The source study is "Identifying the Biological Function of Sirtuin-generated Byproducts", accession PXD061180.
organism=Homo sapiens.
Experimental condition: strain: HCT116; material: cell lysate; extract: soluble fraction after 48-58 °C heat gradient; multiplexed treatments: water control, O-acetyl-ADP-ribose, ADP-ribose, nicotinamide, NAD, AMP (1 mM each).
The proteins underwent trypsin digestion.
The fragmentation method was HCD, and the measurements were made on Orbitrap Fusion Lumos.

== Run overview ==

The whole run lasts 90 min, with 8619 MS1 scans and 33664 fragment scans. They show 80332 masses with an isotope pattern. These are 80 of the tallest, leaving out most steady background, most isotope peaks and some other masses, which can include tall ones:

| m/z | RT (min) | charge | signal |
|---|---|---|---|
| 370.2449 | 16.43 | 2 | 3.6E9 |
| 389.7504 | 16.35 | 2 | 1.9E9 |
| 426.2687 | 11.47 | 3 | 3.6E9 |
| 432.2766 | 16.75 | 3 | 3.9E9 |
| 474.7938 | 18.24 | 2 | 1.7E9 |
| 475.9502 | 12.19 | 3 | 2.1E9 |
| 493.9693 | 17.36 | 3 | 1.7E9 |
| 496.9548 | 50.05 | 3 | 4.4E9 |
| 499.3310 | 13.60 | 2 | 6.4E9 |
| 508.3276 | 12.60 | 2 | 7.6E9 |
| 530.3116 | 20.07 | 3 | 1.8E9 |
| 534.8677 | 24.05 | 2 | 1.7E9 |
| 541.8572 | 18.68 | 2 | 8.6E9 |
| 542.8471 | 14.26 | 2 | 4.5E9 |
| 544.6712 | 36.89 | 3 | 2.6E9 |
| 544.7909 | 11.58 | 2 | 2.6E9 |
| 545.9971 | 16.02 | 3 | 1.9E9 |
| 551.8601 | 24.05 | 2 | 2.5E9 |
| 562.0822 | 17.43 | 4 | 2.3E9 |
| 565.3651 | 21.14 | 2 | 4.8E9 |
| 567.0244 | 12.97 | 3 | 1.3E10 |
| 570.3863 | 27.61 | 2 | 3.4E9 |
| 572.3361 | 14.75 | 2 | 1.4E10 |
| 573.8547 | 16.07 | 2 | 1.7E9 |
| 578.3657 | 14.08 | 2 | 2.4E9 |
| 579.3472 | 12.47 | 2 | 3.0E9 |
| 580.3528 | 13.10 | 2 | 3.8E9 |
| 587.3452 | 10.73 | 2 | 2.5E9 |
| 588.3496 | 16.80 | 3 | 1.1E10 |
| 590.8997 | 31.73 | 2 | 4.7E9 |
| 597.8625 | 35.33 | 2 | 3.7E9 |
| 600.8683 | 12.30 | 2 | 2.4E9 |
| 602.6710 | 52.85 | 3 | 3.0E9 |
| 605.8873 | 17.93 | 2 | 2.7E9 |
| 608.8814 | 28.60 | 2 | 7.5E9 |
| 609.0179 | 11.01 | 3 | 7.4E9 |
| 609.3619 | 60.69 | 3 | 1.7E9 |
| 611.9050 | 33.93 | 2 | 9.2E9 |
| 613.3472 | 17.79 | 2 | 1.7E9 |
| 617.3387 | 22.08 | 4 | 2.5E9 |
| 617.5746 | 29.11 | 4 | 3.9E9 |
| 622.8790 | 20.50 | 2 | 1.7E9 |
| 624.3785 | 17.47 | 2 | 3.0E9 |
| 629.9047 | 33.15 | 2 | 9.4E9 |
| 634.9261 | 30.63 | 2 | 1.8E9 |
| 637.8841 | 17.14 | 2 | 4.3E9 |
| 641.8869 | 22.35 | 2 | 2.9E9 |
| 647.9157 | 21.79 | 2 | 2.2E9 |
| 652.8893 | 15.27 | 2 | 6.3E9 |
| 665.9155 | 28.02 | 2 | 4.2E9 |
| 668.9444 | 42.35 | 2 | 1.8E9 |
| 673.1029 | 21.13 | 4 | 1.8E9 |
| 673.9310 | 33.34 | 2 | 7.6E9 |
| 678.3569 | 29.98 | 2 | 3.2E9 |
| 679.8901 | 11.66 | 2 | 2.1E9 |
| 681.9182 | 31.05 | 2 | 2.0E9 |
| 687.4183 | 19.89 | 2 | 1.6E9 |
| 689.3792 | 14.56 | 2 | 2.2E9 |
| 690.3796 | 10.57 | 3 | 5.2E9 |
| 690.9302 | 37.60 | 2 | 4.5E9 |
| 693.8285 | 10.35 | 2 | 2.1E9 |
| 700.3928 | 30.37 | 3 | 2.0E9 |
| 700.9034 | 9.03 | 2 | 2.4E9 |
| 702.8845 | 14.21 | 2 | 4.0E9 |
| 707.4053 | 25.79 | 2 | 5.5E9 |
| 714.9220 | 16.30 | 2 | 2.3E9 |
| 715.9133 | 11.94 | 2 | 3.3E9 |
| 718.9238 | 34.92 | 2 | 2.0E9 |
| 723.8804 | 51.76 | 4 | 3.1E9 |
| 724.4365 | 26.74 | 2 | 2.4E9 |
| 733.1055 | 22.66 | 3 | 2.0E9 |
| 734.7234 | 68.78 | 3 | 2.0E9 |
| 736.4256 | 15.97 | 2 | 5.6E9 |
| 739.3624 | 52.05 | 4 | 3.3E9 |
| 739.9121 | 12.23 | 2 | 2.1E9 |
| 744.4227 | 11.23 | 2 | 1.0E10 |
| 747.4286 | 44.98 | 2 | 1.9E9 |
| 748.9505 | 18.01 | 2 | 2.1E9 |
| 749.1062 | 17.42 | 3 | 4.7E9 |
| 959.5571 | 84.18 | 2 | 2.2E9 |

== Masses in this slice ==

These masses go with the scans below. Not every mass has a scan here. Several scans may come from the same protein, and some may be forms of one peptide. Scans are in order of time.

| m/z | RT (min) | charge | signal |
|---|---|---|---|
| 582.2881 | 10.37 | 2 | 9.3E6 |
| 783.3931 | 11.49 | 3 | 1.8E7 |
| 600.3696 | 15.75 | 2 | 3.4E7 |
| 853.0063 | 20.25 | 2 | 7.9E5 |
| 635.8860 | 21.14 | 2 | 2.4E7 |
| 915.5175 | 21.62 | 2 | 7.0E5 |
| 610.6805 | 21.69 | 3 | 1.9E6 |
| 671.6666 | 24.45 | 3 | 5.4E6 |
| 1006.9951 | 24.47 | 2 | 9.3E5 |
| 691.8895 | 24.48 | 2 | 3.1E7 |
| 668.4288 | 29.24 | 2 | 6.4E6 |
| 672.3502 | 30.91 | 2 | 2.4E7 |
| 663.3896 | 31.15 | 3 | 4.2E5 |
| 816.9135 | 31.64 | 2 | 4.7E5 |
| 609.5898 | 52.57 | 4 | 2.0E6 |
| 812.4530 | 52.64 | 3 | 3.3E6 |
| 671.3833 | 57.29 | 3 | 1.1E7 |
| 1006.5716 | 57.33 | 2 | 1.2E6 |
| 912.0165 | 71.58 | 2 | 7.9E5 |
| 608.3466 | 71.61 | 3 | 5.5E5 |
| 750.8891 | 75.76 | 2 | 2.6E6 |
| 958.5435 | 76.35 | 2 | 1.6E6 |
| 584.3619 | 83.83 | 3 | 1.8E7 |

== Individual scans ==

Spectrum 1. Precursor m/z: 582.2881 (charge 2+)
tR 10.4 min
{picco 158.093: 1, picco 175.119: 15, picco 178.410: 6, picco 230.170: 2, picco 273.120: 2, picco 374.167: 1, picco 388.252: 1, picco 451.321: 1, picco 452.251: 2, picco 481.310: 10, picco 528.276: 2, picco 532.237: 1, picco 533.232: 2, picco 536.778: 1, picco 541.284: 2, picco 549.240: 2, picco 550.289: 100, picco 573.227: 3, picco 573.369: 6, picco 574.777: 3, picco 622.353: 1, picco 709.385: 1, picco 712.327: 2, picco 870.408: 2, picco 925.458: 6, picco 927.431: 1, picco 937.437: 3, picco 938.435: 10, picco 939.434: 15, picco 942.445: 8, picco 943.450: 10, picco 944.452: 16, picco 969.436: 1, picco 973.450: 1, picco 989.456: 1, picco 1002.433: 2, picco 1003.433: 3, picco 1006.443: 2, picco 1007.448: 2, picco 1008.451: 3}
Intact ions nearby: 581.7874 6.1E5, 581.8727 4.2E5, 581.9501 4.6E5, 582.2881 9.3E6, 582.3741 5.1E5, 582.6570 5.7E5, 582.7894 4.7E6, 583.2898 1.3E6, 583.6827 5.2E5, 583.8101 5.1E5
Top hit: (+304.21)-M(+15.99)FSSTDR - 90%
Protein: N-terminal kinase-like protein (SCYL1, Q96KG9)
Fragment annotation: y1 175.119, y6 712.327, b1 452.251, b6 989.456, y1-NH3 158.093, y2-NH3 273.120, y3-NH3 374.167, b3-CH4SO 622.353, b4-CH4SO 709.385, b6-CH4SO 925.458, precursor-CH4SO++ 550.289

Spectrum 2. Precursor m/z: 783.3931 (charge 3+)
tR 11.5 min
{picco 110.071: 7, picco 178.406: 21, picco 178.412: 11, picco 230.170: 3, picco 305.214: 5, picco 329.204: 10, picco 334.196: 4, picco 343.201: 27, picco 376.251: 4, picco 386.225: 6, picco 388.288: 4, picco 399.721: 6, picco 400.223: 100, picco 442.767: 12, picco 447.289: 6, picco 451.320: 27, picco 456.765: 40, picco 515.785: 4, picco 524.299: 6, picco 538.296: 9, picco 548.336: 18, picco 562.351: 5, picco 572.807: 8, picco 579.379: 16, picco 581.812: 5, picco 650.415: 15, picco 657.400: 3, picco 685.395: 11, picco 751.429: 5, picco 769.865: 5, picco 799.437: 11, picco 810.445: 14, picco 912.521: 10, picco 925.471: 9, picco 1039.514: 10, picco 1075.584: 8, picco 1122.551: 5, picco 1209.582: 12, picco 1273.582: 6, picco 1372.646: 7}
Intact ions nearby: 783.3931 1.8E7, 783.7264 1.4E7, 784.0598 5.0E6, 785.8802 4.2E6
Top hit: (+304.21)-AATHNLYSM(+15.99)NDC(+57.02)AQK(+304.21) - 99%
Protein: N-terminal kinase-like protein (SCYL1, Q96KG9)
Fragment annotation: y1 451.320, y2 579.379, y3 650.415, y4 810.445, y5 925.471, y6 1039.514, y8 1273.582, b1 376.251, b2 447.289, b3 548.336, b4 685.395, b4++ 343.201, b5 799.437, b5++ 400.223, b6 912.521, b6++ 456.765, b7 1075.584, b7++ 538.296, b8++ 581.812, b11++ 769.865, y2-NH3 562.351, y7-CH4SO 1122.551, y8-CH4SO 1209.582, y9-CH4SO 1372.646, b4-H2O++ 334.196, b8-H2O++ 572.807, a4 657.400, H immonium 110.071, intact tag 305.214

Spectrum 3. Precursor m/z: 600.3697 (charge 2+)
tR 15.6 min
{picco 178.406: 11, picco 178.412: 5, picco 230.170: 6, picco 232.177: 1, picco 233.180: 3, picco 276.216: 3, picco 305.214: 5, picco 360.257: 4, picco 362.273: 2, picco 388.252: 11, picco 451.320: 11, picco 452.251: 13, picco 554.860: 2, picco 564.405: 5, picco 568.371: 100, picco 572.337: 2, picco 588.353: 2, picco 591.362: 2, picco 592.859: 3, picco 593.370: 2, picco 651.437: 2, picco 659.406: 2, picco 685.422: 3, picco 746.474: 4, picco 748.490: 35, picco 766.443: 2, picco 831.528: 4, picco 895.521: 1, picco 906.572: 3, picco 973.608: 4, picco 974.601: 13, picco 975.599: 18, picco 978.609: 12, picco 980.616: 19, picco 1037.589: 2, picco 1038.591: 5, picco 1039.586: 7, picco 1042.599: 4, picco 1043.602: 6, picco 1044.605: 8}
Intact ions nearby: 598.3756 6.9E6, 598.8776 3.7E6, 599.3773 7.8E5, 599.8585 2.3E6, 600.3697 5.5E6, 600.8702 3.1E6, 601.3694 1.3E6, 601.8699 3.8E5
Top hit: no reliable match

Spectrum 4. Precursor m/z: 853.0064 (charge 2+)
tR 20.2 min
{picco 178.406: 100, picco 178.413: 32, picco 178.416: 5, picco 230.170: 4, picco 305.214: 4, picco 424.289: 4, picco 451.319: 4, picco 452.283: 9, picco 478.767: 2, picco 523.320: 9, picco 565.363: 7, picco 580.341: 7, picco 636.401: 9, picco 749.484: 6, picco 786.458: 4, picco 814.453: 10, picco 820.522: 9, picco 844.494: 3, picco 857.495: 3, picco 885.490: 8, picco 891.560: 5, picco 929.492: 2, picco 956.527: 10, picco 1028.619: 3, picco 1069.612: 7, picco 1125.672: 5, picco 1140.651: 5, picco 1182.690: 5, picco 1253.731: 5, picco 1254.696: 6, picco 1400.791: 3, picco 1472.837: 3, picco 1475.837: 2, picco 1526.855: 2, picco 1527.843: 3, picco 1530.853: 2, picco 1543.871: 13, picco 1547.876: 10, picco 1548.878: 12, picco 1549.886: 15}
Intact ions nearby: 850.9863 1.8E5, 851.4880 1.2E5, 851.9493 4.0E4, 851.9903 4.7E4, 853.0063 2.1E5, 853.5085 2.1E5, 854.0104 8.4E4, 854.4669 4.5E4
Top hit: (+304.21)-FAGPHAALANK(+304.21) - 99%
Protein: Eukaryotic translation initiation factor 2A (EIF2A, Q9BY44)
Fragment annotation: y1 451.319, y2 565.363, y3 636.401, y4 749.484, y5 820.522, y6 891.560, y7 1028.619, y8 1125.672, y9 1182.690, y10 1253.731, b1 452.283, b2 523.320, b3 580.341, b5 814.453, b6 885.490, b7 956.527, b7++ 478.767, b8 1069.612, b9 1140.651, b10 1254.696, a1 424.289, a5 786.458, a6 857.495, precursor-NH3++ 844.494, intact tag 305.214

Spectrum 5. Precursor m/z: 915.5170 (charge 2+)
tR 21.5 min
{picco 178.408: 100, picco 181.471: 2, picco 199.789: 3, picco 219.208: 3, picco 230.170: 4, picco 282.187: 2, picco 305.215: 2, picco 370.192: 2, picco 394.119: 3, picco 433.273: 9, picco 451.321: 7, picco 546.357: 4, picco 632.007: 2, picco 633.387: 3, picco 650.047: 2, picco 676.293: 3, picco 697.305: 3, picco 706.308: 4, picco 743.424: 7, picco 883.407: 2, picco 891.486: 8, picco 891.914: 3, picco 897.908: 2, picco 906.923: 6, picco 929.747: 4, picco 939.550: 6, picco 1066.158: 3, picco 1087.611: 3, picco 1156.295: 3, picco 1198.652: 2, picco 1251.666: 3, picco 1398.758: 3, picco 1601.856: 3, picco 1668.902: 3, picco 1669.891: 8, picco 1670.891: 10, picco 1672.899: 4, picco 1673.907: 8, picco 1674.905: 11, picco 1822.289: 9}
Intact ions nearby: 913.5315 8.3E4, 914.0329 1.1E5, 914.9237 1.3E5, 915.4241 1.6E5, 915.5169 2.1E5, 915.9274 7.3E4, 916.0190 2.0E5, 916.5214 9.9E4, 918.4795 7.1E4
Top hit: (+304.21)-QLSSGNPVYEK(+304.21) - 99%
Protein: Epidermal growth factor receptor substrate 15 (EPS15, P42566)
Fragment annotation: y1 451.321, y3 743.424, y5 939.550, b1 433.273, b2 546.357, b3 633.387, b6 891.486, b8 1087.611, intact tag 305.215

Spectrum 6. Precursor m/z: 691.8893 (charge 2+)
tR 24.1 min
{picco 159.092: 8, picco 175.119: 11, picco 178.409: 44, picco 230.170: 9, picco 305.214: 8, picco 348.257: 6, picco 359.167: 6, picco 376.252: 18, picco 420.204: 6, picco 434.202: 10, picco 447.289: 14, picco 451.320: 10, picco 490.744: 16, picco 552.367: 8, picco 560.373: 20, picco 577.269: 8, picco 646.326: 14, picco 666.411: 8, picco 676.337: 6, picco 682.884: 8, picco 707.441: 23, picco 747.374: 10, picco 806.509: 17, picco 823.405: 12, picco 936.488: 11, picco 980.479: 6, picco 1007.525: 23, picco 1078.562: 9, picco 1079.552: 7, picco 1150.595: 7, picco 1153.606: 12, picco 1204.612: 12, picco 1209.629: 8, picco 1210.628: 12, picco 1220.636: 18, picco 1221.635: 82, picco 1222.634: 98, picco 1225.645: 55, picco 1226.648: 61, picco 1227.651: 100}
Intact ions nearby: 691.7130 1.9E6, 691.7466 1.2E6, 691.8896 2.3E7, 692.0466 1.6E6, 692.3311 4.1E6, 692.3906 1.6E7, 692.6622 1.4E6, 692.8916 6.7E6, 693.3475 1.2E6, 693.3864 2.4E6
Top hit: (+304.21)-AALFVSNNSR - 99%
Protein: Chronophin (PDXP, Q96GD0)
Fragment annotation: y1 175.119, y5 577.269, y6 676.337, y7 823.405, y8 936.488, y9 1007.525, b1 376.252, b2 447.289, b3 560.373, b4 707.441, b5 806.509, y3-NH3 359.167, a1 348.257, precursor-H2O++ 682.884, intact tag 305.214

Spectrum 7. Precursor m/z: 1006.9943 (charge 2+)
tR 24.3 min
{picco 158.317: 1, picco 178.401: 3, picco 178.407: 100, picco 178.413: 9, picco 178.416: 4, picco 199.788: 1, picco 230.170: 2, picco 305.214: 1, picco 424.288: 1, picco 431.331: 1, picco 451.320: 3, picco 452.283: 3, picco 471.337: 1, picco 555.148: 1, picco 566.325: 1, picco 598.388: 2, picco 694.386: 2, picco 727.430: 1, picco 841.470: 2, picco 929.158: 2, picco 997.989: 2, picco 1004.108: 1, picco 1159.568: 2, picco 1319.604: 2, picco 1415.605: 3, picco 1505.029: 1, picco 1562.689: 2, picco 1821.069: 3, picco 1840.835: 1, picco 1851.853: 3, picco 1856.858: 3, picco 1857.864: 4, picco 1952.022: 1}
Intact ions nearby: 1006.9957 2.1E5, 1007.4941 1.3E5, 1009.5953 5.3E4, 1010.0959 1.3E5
Top hit: (+304.21)-FNQC(+57.02)GTC(+57.02)NEFK(+304.21) - 99%
Protein: Cathepsin Z (CTSZ, Q9UBR2)
Fragment annotation: y1 451.320, y2 598.388, y3 727.430, y4 841.470, y7 1159.568, y8 1319.604, b1 452.283, b2 566.325, b3 694.386, b9 1415.605, a1 424.288, precursor-H2O++ 997.989, intact tag 305.214

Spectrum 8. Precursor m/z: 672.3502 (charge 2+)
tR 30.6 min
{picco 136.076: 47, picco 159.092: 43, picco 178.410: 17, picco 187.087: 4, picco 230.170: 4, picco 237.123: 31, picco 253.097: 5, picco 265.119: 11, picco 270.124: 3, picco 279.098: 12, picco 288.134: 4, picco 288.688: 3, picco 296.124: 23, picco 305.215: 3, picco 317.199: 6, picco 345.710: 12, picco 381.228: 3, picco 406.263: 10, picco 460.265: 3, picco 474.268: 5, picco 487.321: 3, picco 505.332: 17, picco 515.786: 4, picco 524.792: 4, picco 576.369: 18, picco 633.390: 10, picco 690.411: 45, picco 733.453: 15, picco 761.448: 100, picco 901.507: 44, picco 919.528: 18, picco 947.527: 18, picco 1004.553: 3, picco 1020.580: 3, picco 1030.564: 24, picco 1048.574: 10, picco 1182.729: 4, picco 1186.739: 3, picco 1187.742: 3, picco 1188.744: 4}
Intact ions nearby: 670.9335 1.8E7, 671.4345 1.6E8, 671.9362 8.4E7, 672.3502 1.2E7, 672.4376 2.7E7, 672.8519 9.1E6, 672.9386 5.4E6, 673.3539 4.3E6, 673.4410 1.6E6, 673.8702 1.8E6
Top hit: (+304.21)-TVAGGAWTYN - 99%
Protein: Large ribosomal subunit protein eL43 (RPL37A, P61513)
Fragment annotation: y2 296.124, b1 406.263, b2 505.332, b3 576.369, b4 633.390, b5 690.411, b6 761.448, b7 947.527, b8 1048.574, y2-NH3 279.098, b2-H2O 487.321, b8-H2O 1030.564, a6 733.453, a7 919.528, a8 1020.580, internal TY-CO 237.123, internal TY 265.119, internal WT-H2O 270.124, internal WT 288.134, Y immonium 136.076, W immonium 159.092, intact tag 305.215

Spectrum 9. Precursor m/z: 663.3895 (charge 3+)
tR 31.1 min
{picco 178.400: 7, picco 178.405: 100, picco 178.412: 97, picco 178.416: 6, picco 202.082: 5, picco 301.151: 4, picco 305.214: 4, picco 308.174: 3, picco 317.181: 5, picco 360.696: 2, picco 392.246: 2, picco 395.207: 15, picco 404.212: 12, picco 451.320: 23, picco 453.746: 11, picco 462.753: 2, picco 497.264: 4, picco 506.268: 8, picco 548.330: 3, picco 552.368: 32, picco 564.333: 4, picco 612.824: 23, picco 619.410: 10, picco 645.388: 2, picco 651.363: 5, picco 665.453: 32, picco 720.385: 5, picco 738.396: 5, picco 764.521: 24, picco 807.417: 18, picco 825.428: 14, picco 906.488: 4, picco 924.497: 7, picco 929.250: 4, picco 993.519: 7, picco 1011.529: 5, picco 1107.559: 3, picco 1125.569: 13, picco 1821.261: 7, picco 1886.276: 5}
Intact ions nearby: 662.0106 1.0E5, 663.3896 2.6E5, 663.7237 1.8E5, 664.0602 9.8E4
Top hit: (+304.21)-SATSSSVSNVVITK(+304.21) - 99%
Protein: Epidermal growth factor receptor substrate 15 (EPS15, P42566)
Fragment annotation: y1 451.320, y2 552.368, y3 665.453, y4 764.521, b1 392.246, b3 564.333, b4 651.363, b5 738.396, b6 825.428, b7 924.497, b8 1011.529, b9 1125.569, b5-H2O 720.385, b6-H2O 807.417, b7-H2O 906.488, b8-H2O 993.519, b9-H2O 1107.559, internal VSN 301.151, intact tag 305.214

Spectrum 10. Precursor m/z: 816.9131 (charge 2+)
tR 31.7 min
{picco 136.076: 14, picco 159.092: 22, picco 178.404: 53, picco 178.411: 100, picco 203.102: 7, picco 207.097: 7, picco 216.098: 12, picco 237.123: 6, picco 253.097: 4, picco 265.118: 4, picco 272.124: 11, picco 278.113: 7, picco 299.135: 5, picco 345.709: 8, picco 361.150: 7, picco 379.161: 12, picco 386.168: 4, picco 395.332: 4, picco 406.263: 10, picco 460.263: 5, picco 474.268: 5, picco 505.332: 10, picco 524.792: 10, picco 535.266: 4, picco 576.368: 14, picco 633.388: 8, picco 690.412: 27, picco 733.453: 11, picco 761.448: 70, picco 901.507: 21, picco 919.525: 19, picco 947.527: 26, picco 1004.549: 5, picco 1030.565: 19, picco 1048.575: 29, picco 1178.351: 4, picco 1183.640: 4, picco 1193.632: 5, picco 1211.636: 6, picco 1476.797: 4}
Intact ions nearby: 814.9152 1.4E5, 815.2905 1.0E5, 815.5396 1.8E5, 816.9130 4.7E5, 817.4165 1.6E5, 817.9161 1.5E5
Relative to scan 8, this peptide measures about 289.13 Da heavier. Recurring here: scan 8's b1, b2, b3, b4, b5, b6, b7 and b8.
Top hit: (+304.21)-TVAGGAWTYNTTS - 99%
Protein: Large ribosomal subunit protein eL43 (RPL37A, P61513)
Fragment annotation: y2 207.097, b1 406.263, b2 505.332, b3 576.368, b4 633.388, b5 690.412, b6 761.448, b7 947.527, b8 1048.575, b9 1211.636, b8-H2O 1030.565, b9-H2O 1193.632, a6 733.453, a9 1183.640, internal TT 203.102, internal NT 216.098, internal TY-CO 237.123, internal TY 265.118, internal YN 278.113, internal TYN-H2O 361.150, internal TYN 379.161, Y immonium 136.076, W immonium 159.092

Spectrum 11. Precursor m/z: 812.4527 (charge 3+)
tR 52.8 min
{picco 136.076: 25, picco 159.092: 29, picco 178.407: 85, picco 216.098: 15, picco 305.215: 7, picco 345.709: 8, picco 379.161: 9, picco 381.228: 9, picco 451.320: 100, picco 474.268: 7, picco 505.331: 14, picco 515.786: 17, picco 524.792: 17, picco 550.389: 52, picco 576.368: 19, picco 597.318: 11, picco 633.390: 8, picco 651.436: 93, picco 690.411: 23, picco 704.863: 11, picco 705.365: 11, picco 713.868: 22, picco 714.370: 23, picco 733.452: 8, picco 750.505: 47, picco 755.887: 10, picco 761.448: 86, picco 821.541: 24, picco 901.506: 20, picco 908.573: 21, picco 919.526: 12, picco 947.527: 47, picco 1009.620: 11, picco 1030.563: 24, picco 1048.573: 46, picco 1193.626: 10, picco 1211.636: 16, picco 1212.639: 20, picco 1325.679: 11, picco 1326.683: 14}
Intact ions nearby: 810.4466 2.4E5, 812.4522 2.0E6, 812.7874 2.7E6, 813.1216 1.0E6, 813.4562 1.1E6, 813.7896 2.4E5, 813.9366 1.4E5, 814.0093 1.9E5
Against scan 10, the neutral mass is about 802.52 Da heavier. The peaks in common include that scan's b2, b3, b4, b5, b6, b7, b8 and b9. Moved by the same mass: scan 10's y2 to 1009.620 (y7 here).
Top hit: (+304.21)-TVAGGAWTYNTTSAVTVK(+304.21) - 99%
Protein: Large ribosomal subunit protein eL43 (RPL37A, P61513)
Fragment annotation: y1 451.320, y2 550.389, y3 651.436, y4 750.505, y5 821.541, y6 908.573, y7 1009.620, b2 505.331, b3 576.368, b4 633.390, b5 690.411, b6 761.448, b7 947.527, b8 1048.573, b9 1211.636, b10 1325.679, b8-H2O 1030.563, b9-H2O 1193.626, a6 733.452, a7 919.526, internal NT 216.098, internal TYN 379.161, Y immonium 136.076, W immonium 159.092, intact tag 305.215, b9 13C 1212.639, b10 13C 1326.683

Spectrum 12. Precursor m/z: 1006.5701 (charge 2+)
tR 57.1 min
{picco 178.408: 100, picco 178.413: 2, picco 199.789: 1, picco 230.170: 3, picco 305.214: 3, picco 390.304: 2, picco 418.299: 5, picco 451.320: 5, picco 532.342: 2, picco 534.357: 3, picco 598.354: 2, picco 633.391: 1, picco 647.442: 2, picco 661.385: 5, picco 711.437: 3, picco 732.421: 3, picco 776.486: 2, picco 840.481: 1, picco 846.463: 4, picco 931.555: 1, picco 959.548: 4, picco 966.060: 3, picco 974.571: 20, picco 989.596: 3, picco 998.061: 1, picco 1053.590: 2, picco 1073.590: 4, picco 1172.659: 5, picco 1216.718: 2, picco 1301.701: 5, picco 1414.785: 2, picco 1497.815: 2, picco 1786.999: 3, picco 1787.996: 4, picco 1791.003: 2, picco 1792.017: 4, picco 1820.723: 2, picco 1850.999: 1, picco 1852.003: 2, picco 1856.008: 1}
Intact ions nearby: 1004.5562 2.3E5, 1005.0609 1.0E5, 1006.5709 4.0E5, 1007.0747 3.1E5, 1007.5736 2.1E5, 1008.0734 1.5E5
Top hit: (+304.21)-LNEANLNVELM(+15.99)K(+304.21) - 99%
Protein: N-terminal kinase-like protein (SCYL1, Q96KG9)
Fragment annotation: y1 451.320, y2 598.354, y3 711.437, y4 840.481, y6 1053.590, b1 418.299, b2 532.342, b3 661.385, b4 732.421, b5 846.463, b6 959.548, b7 1073.590, b8 1172.659, b9 1301.701, b10 1414.785, y2-CH4SO 534.357, y3-CH4SO 647.442, y4-CH4SO 776.486, y6-CH4SO 989.596, y8-CH4SO 1216.718, b11-CH4SO 1497.815, a1 390.304, a3 633.391, a6 931.555, precursor-CH4SO++ 974.571, precursor-NH3++ 998.061, intact tag 305.214

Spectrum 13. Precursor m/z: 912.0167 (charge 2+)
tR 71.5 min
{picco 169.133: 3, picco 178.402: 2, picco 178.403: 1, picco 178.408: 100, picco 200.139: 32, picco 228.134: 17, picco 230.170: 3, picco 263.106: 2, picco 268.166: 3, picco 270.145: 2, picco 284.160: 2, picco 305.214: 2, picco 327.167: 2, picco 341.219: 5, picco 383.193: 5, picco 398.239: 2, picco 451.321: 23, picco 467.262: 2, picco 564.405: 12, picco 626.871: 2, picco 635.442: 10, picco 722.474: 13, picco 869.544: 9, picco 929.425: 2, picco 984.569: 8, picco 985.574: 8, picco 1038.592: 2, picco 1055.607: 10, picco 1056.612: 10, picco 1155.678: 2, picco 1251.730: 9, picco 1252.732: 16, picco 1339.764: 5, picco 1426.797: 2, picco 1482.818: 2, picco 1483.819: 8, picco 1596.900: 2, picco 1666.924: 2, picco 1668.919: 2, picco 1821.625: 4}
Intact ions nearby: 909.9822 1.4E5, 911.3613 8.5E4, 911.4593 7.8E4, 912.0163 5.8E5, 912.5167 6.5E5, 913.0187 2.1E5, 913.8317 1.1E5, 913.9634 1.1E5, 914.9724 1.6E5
Top hit: NIIGSSPVADFSAIK(+304.21) - 99%
Protein: Epidermal growth factor receptor substrate 15 (EPS15, P42566)
Fragment annotation: y1 451.321, y2 564.405, y3 635.442, y4 722.474, y5 869.544, y6 984.569, y7 1055.607, y9 1251.730, y12 1482.818, b2 228.134, b3 341.219, b4 398.239, b5-H2O 467.262, a2 200.139, internal PVA 268.166, internal SPV 284.160, internal PVAD 383.193, intact tag 305.214, y6 13C 985.574, y7 13C 1056.612

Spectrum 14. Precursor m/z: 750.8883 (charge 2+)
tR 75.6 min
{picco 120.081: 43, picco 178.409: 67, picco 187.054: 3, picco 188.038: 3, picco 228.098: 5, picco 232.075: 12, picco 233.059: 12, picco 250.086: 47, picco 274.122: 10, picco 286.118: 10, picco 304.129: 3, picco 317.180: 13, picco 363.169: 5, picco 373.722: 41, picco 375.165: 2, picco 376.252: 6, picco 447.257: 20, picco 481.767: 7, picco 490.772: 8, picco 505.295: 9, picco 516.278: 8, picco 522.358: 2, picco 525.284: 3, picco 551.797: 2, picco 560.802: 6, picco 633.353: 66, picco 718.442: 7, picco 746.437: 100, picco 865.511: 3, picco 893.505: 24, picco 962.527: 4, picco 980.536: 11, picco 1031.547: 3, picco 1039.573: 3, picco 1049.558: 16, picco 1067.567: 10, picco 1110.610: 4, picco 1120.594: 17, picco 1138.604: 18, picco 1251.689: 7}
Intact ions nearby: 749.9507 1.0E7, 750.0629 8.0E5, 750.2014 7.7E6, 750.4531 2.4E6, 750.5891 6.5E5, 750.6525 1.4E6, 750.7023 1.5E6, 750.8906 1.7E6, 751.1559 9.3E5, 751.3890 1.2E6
Top hit: (+304.21)-AEQLFSSALC(+57.02)A - 99%
Protein: Chronophin (PDXP, Q96GD0)
Fragment annotation: y2 250.086, y3 363.169, b1 376.252, b2 505.295, b3 633.353, b4 746.437, b5 893.505, b6 980.536, b7 1067.567, b8 1138.604, b9 1251.689, y2-H2O 232.075, b6-H2O 962.527, b7-H2O 1049.558, b8-H2O 1120.594, a4 718.442, a5 865.511, a7 1039.573, a8 1110.610, internal LC(+57.02) 274.122, F immonium 120.081

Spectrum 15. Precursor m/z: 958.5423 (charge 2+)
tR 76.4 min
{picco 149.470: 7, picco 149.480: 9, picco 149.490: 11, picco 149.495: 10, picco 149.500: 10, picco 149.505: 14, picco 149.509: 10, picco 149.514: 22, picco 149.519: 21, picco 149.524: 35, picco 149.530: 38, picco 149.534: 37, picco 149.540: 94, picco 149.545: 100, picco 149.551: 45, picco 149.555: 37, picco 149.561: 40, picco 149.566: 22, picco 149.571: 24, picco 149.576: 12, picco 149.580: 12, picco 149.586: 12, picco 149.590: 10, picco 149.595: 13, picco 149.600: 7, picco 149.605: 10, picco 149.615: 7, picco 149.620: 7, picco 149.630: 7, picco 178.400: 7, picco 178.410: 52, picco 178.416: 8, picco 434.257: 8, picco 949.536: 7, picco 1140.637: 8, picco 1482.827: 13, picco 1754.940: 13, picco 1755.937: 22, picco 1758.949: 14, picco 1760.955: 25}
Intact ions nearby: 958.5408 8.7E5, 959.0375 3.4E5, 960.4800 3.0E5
Top hit: (+304.21)-ESAALSEVLAGPLAQR - 60%; or none of these - 40%
Protein: Rho GTPase-activating protein 4 (ARHGAP4, P98171), if the peptide is right
Fragment annotation: y11 1140.637, y15 1482.827, b1 434.257, precursor-H2O++ 949.536

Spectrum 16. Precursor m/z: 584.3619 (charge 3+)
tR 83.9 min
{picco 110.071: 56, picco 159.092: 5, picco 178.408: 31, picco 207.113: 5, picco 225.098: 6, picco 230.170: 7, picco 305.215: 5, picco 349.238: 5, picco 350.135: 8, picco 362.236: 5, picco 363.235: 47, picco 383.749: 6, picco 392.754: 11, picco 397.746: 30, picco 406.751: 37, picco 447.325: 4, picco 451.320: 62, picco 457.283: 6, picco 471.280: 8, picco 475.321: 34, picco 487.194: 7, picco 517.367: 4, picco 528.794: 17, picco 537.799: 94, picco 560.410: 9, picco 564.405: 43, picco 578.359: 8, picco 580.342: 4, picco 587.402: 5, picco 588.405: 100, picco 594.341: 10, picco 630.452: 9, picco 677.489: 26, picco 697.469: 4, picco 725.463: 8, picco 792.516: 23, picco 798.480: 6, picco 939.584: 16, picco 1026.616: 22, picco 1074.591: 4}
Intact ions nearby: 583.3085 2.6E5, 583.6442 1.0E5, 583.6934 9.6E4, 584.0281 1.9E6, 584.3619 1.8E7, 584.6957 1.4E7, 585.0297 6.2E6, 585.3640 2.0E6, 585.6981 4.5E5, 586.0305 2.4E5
Top hit: (+304.21)-GLLHSFDLLK(+304.21) - 99%
Protein: Eukaryotic translation initiation factor 2A (EIF2A, Q9BY44)
Fragment annotation: y1 451.320, y2 564.405, y3 677.489, y4 792.516, y5 939.584, y6 1026.616, b1 362.236, b2 475.321, b3 588.405, b4 725.463, b4++ 363.235, b5++ 406.751, b7 1074.591, b7++ 537.799, b8++ 594.341, b5-H2O++ 397.746, b6-H2O++ 471.280, b7-H2O++ 528.794, a2 447.325, a3 560.410, a4 697.469, precursor-H2O+++ 578.359, internal HS 225.098, internal SFD 350.135, internal HSFD 487.194, H immonium 110.071, intact tag 305.215

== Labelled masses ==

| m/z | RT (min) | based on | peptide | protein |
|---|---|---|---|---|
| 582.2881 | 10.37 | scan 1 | (+304.21)-M(+15.99)FSSTDR | SCYL1 |
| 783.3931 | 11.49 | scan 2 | (+304.21)-AATHNLYSM(+15.99)NDC(+57.02)AQK(+304.21) | SCYL1 |
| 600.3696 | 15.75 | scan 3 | unassigned | - |
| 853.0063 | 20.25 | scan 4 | (+304.21)-FAGPHAALANK(+304.21) | EIF2A |
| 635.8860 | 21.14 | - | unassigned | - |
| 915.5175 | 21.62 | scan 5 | (+304.21)-QLSSGNPVYEK(+304.21) | EPS15 |
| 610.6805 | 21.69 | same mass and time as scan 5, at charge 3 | (+304.21)-QLSSGNPVYEK(+304.21) | EPS15 |
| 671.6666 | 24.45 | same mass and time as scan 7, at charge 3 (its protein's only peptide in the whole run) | (+304.21)-FNQC(+57.02)GTC(+57.02)NEFK(+304.21) | CTSZ (rests on one peptide) |
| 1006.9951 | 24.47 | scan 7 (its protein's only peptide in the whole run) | (+304.21)-FNQC(+57.02)GTC(+57.02)NEFK(+304.21) | CTSZ (rests on one peptide) |
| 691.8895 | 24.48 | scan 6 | (+304.21)-AALFVSNNSR | PDXP |
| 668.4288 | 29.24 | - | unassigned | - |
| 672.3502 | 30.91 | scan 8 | (+304.21)-TVAGGAWTYN | RPL37A |
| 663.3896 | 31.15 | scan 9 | (+304.21)-SATSSSVSNVVITK(+304.21) | EPS15 |
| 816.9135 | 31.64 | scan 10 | (+304.21)-TVAGGAWTYNTTS | RPL37A |
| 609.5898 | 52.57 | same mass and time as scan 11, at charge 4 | (+304.21)-TVAGGAWTYNTTSAVTVK(+304.21) | RPL37A |
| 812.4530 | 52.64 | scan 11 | (+304.21)-TVAGGAWTYNTTSAVTVK(+304.21) | RPL37A |
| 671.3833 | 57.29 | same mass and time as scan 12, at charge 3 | (+304.21)-LNEANLNVELM(+15.99)K(+304.21) | SCYL1 |
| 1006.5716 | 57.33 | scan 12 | (+304.21)-LNEANLNVELM(+15.99)K(+304.21) | SCYL1 |
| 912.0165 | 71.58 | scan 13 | NIIGSSPVADFSAIK(+304.21) | EPS15 |
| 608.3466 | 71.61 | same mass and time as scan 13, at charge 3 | NIIGSSPVADFSAIK(+304.21) | EPS15 |
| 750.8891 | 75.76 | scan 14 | (+304.21)-AEQLFSSALC(+57.02)A | PDXP |
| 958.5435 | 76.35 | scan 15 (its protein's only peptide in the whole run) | (+304.21)-ESAALSEVLAGPLAQR (uncertain) | ARHGAP4, if the peptide is right (rests on one peptide) |
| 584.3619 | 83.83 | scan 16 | (+304.21)-GLLHSFDLLK(+304.21) | EIF2A |

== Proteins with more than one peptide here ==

- Scans 1, 2 and 12: 3 peptides of N-terminal kinase-like protein (SCYL1, Q96KG9). These scans cover residues 357-363, 419-430 and 492-506 of its 808 residues.
- Scans 4 and 16: 2 peptides of Eukaryotic translation initiation factor 2A (EIF2A, Q9BY44). These scans cover residues 68-77 and 206-216 of its 585 residues.
- Scans 5, 9 and 13: 3 peptides of Epidermal growth factor receptor substrate 15 (EPS15, P42566). These scans cover residues 11-21, 319-333 and 741-754 of its 896 residues.
- Scans 6 and 14: 2 peptides of Chronophin (PDXP, Q96GD0). These scans cover residues 53-62 and 82-92 of its 296 residues.
- Scans 8, 10 and 11: 3 peptides of Large ribosomal subunit protein eL43 (RPL37A, P61513). These scans cover residues 63-80 of its 92 residues.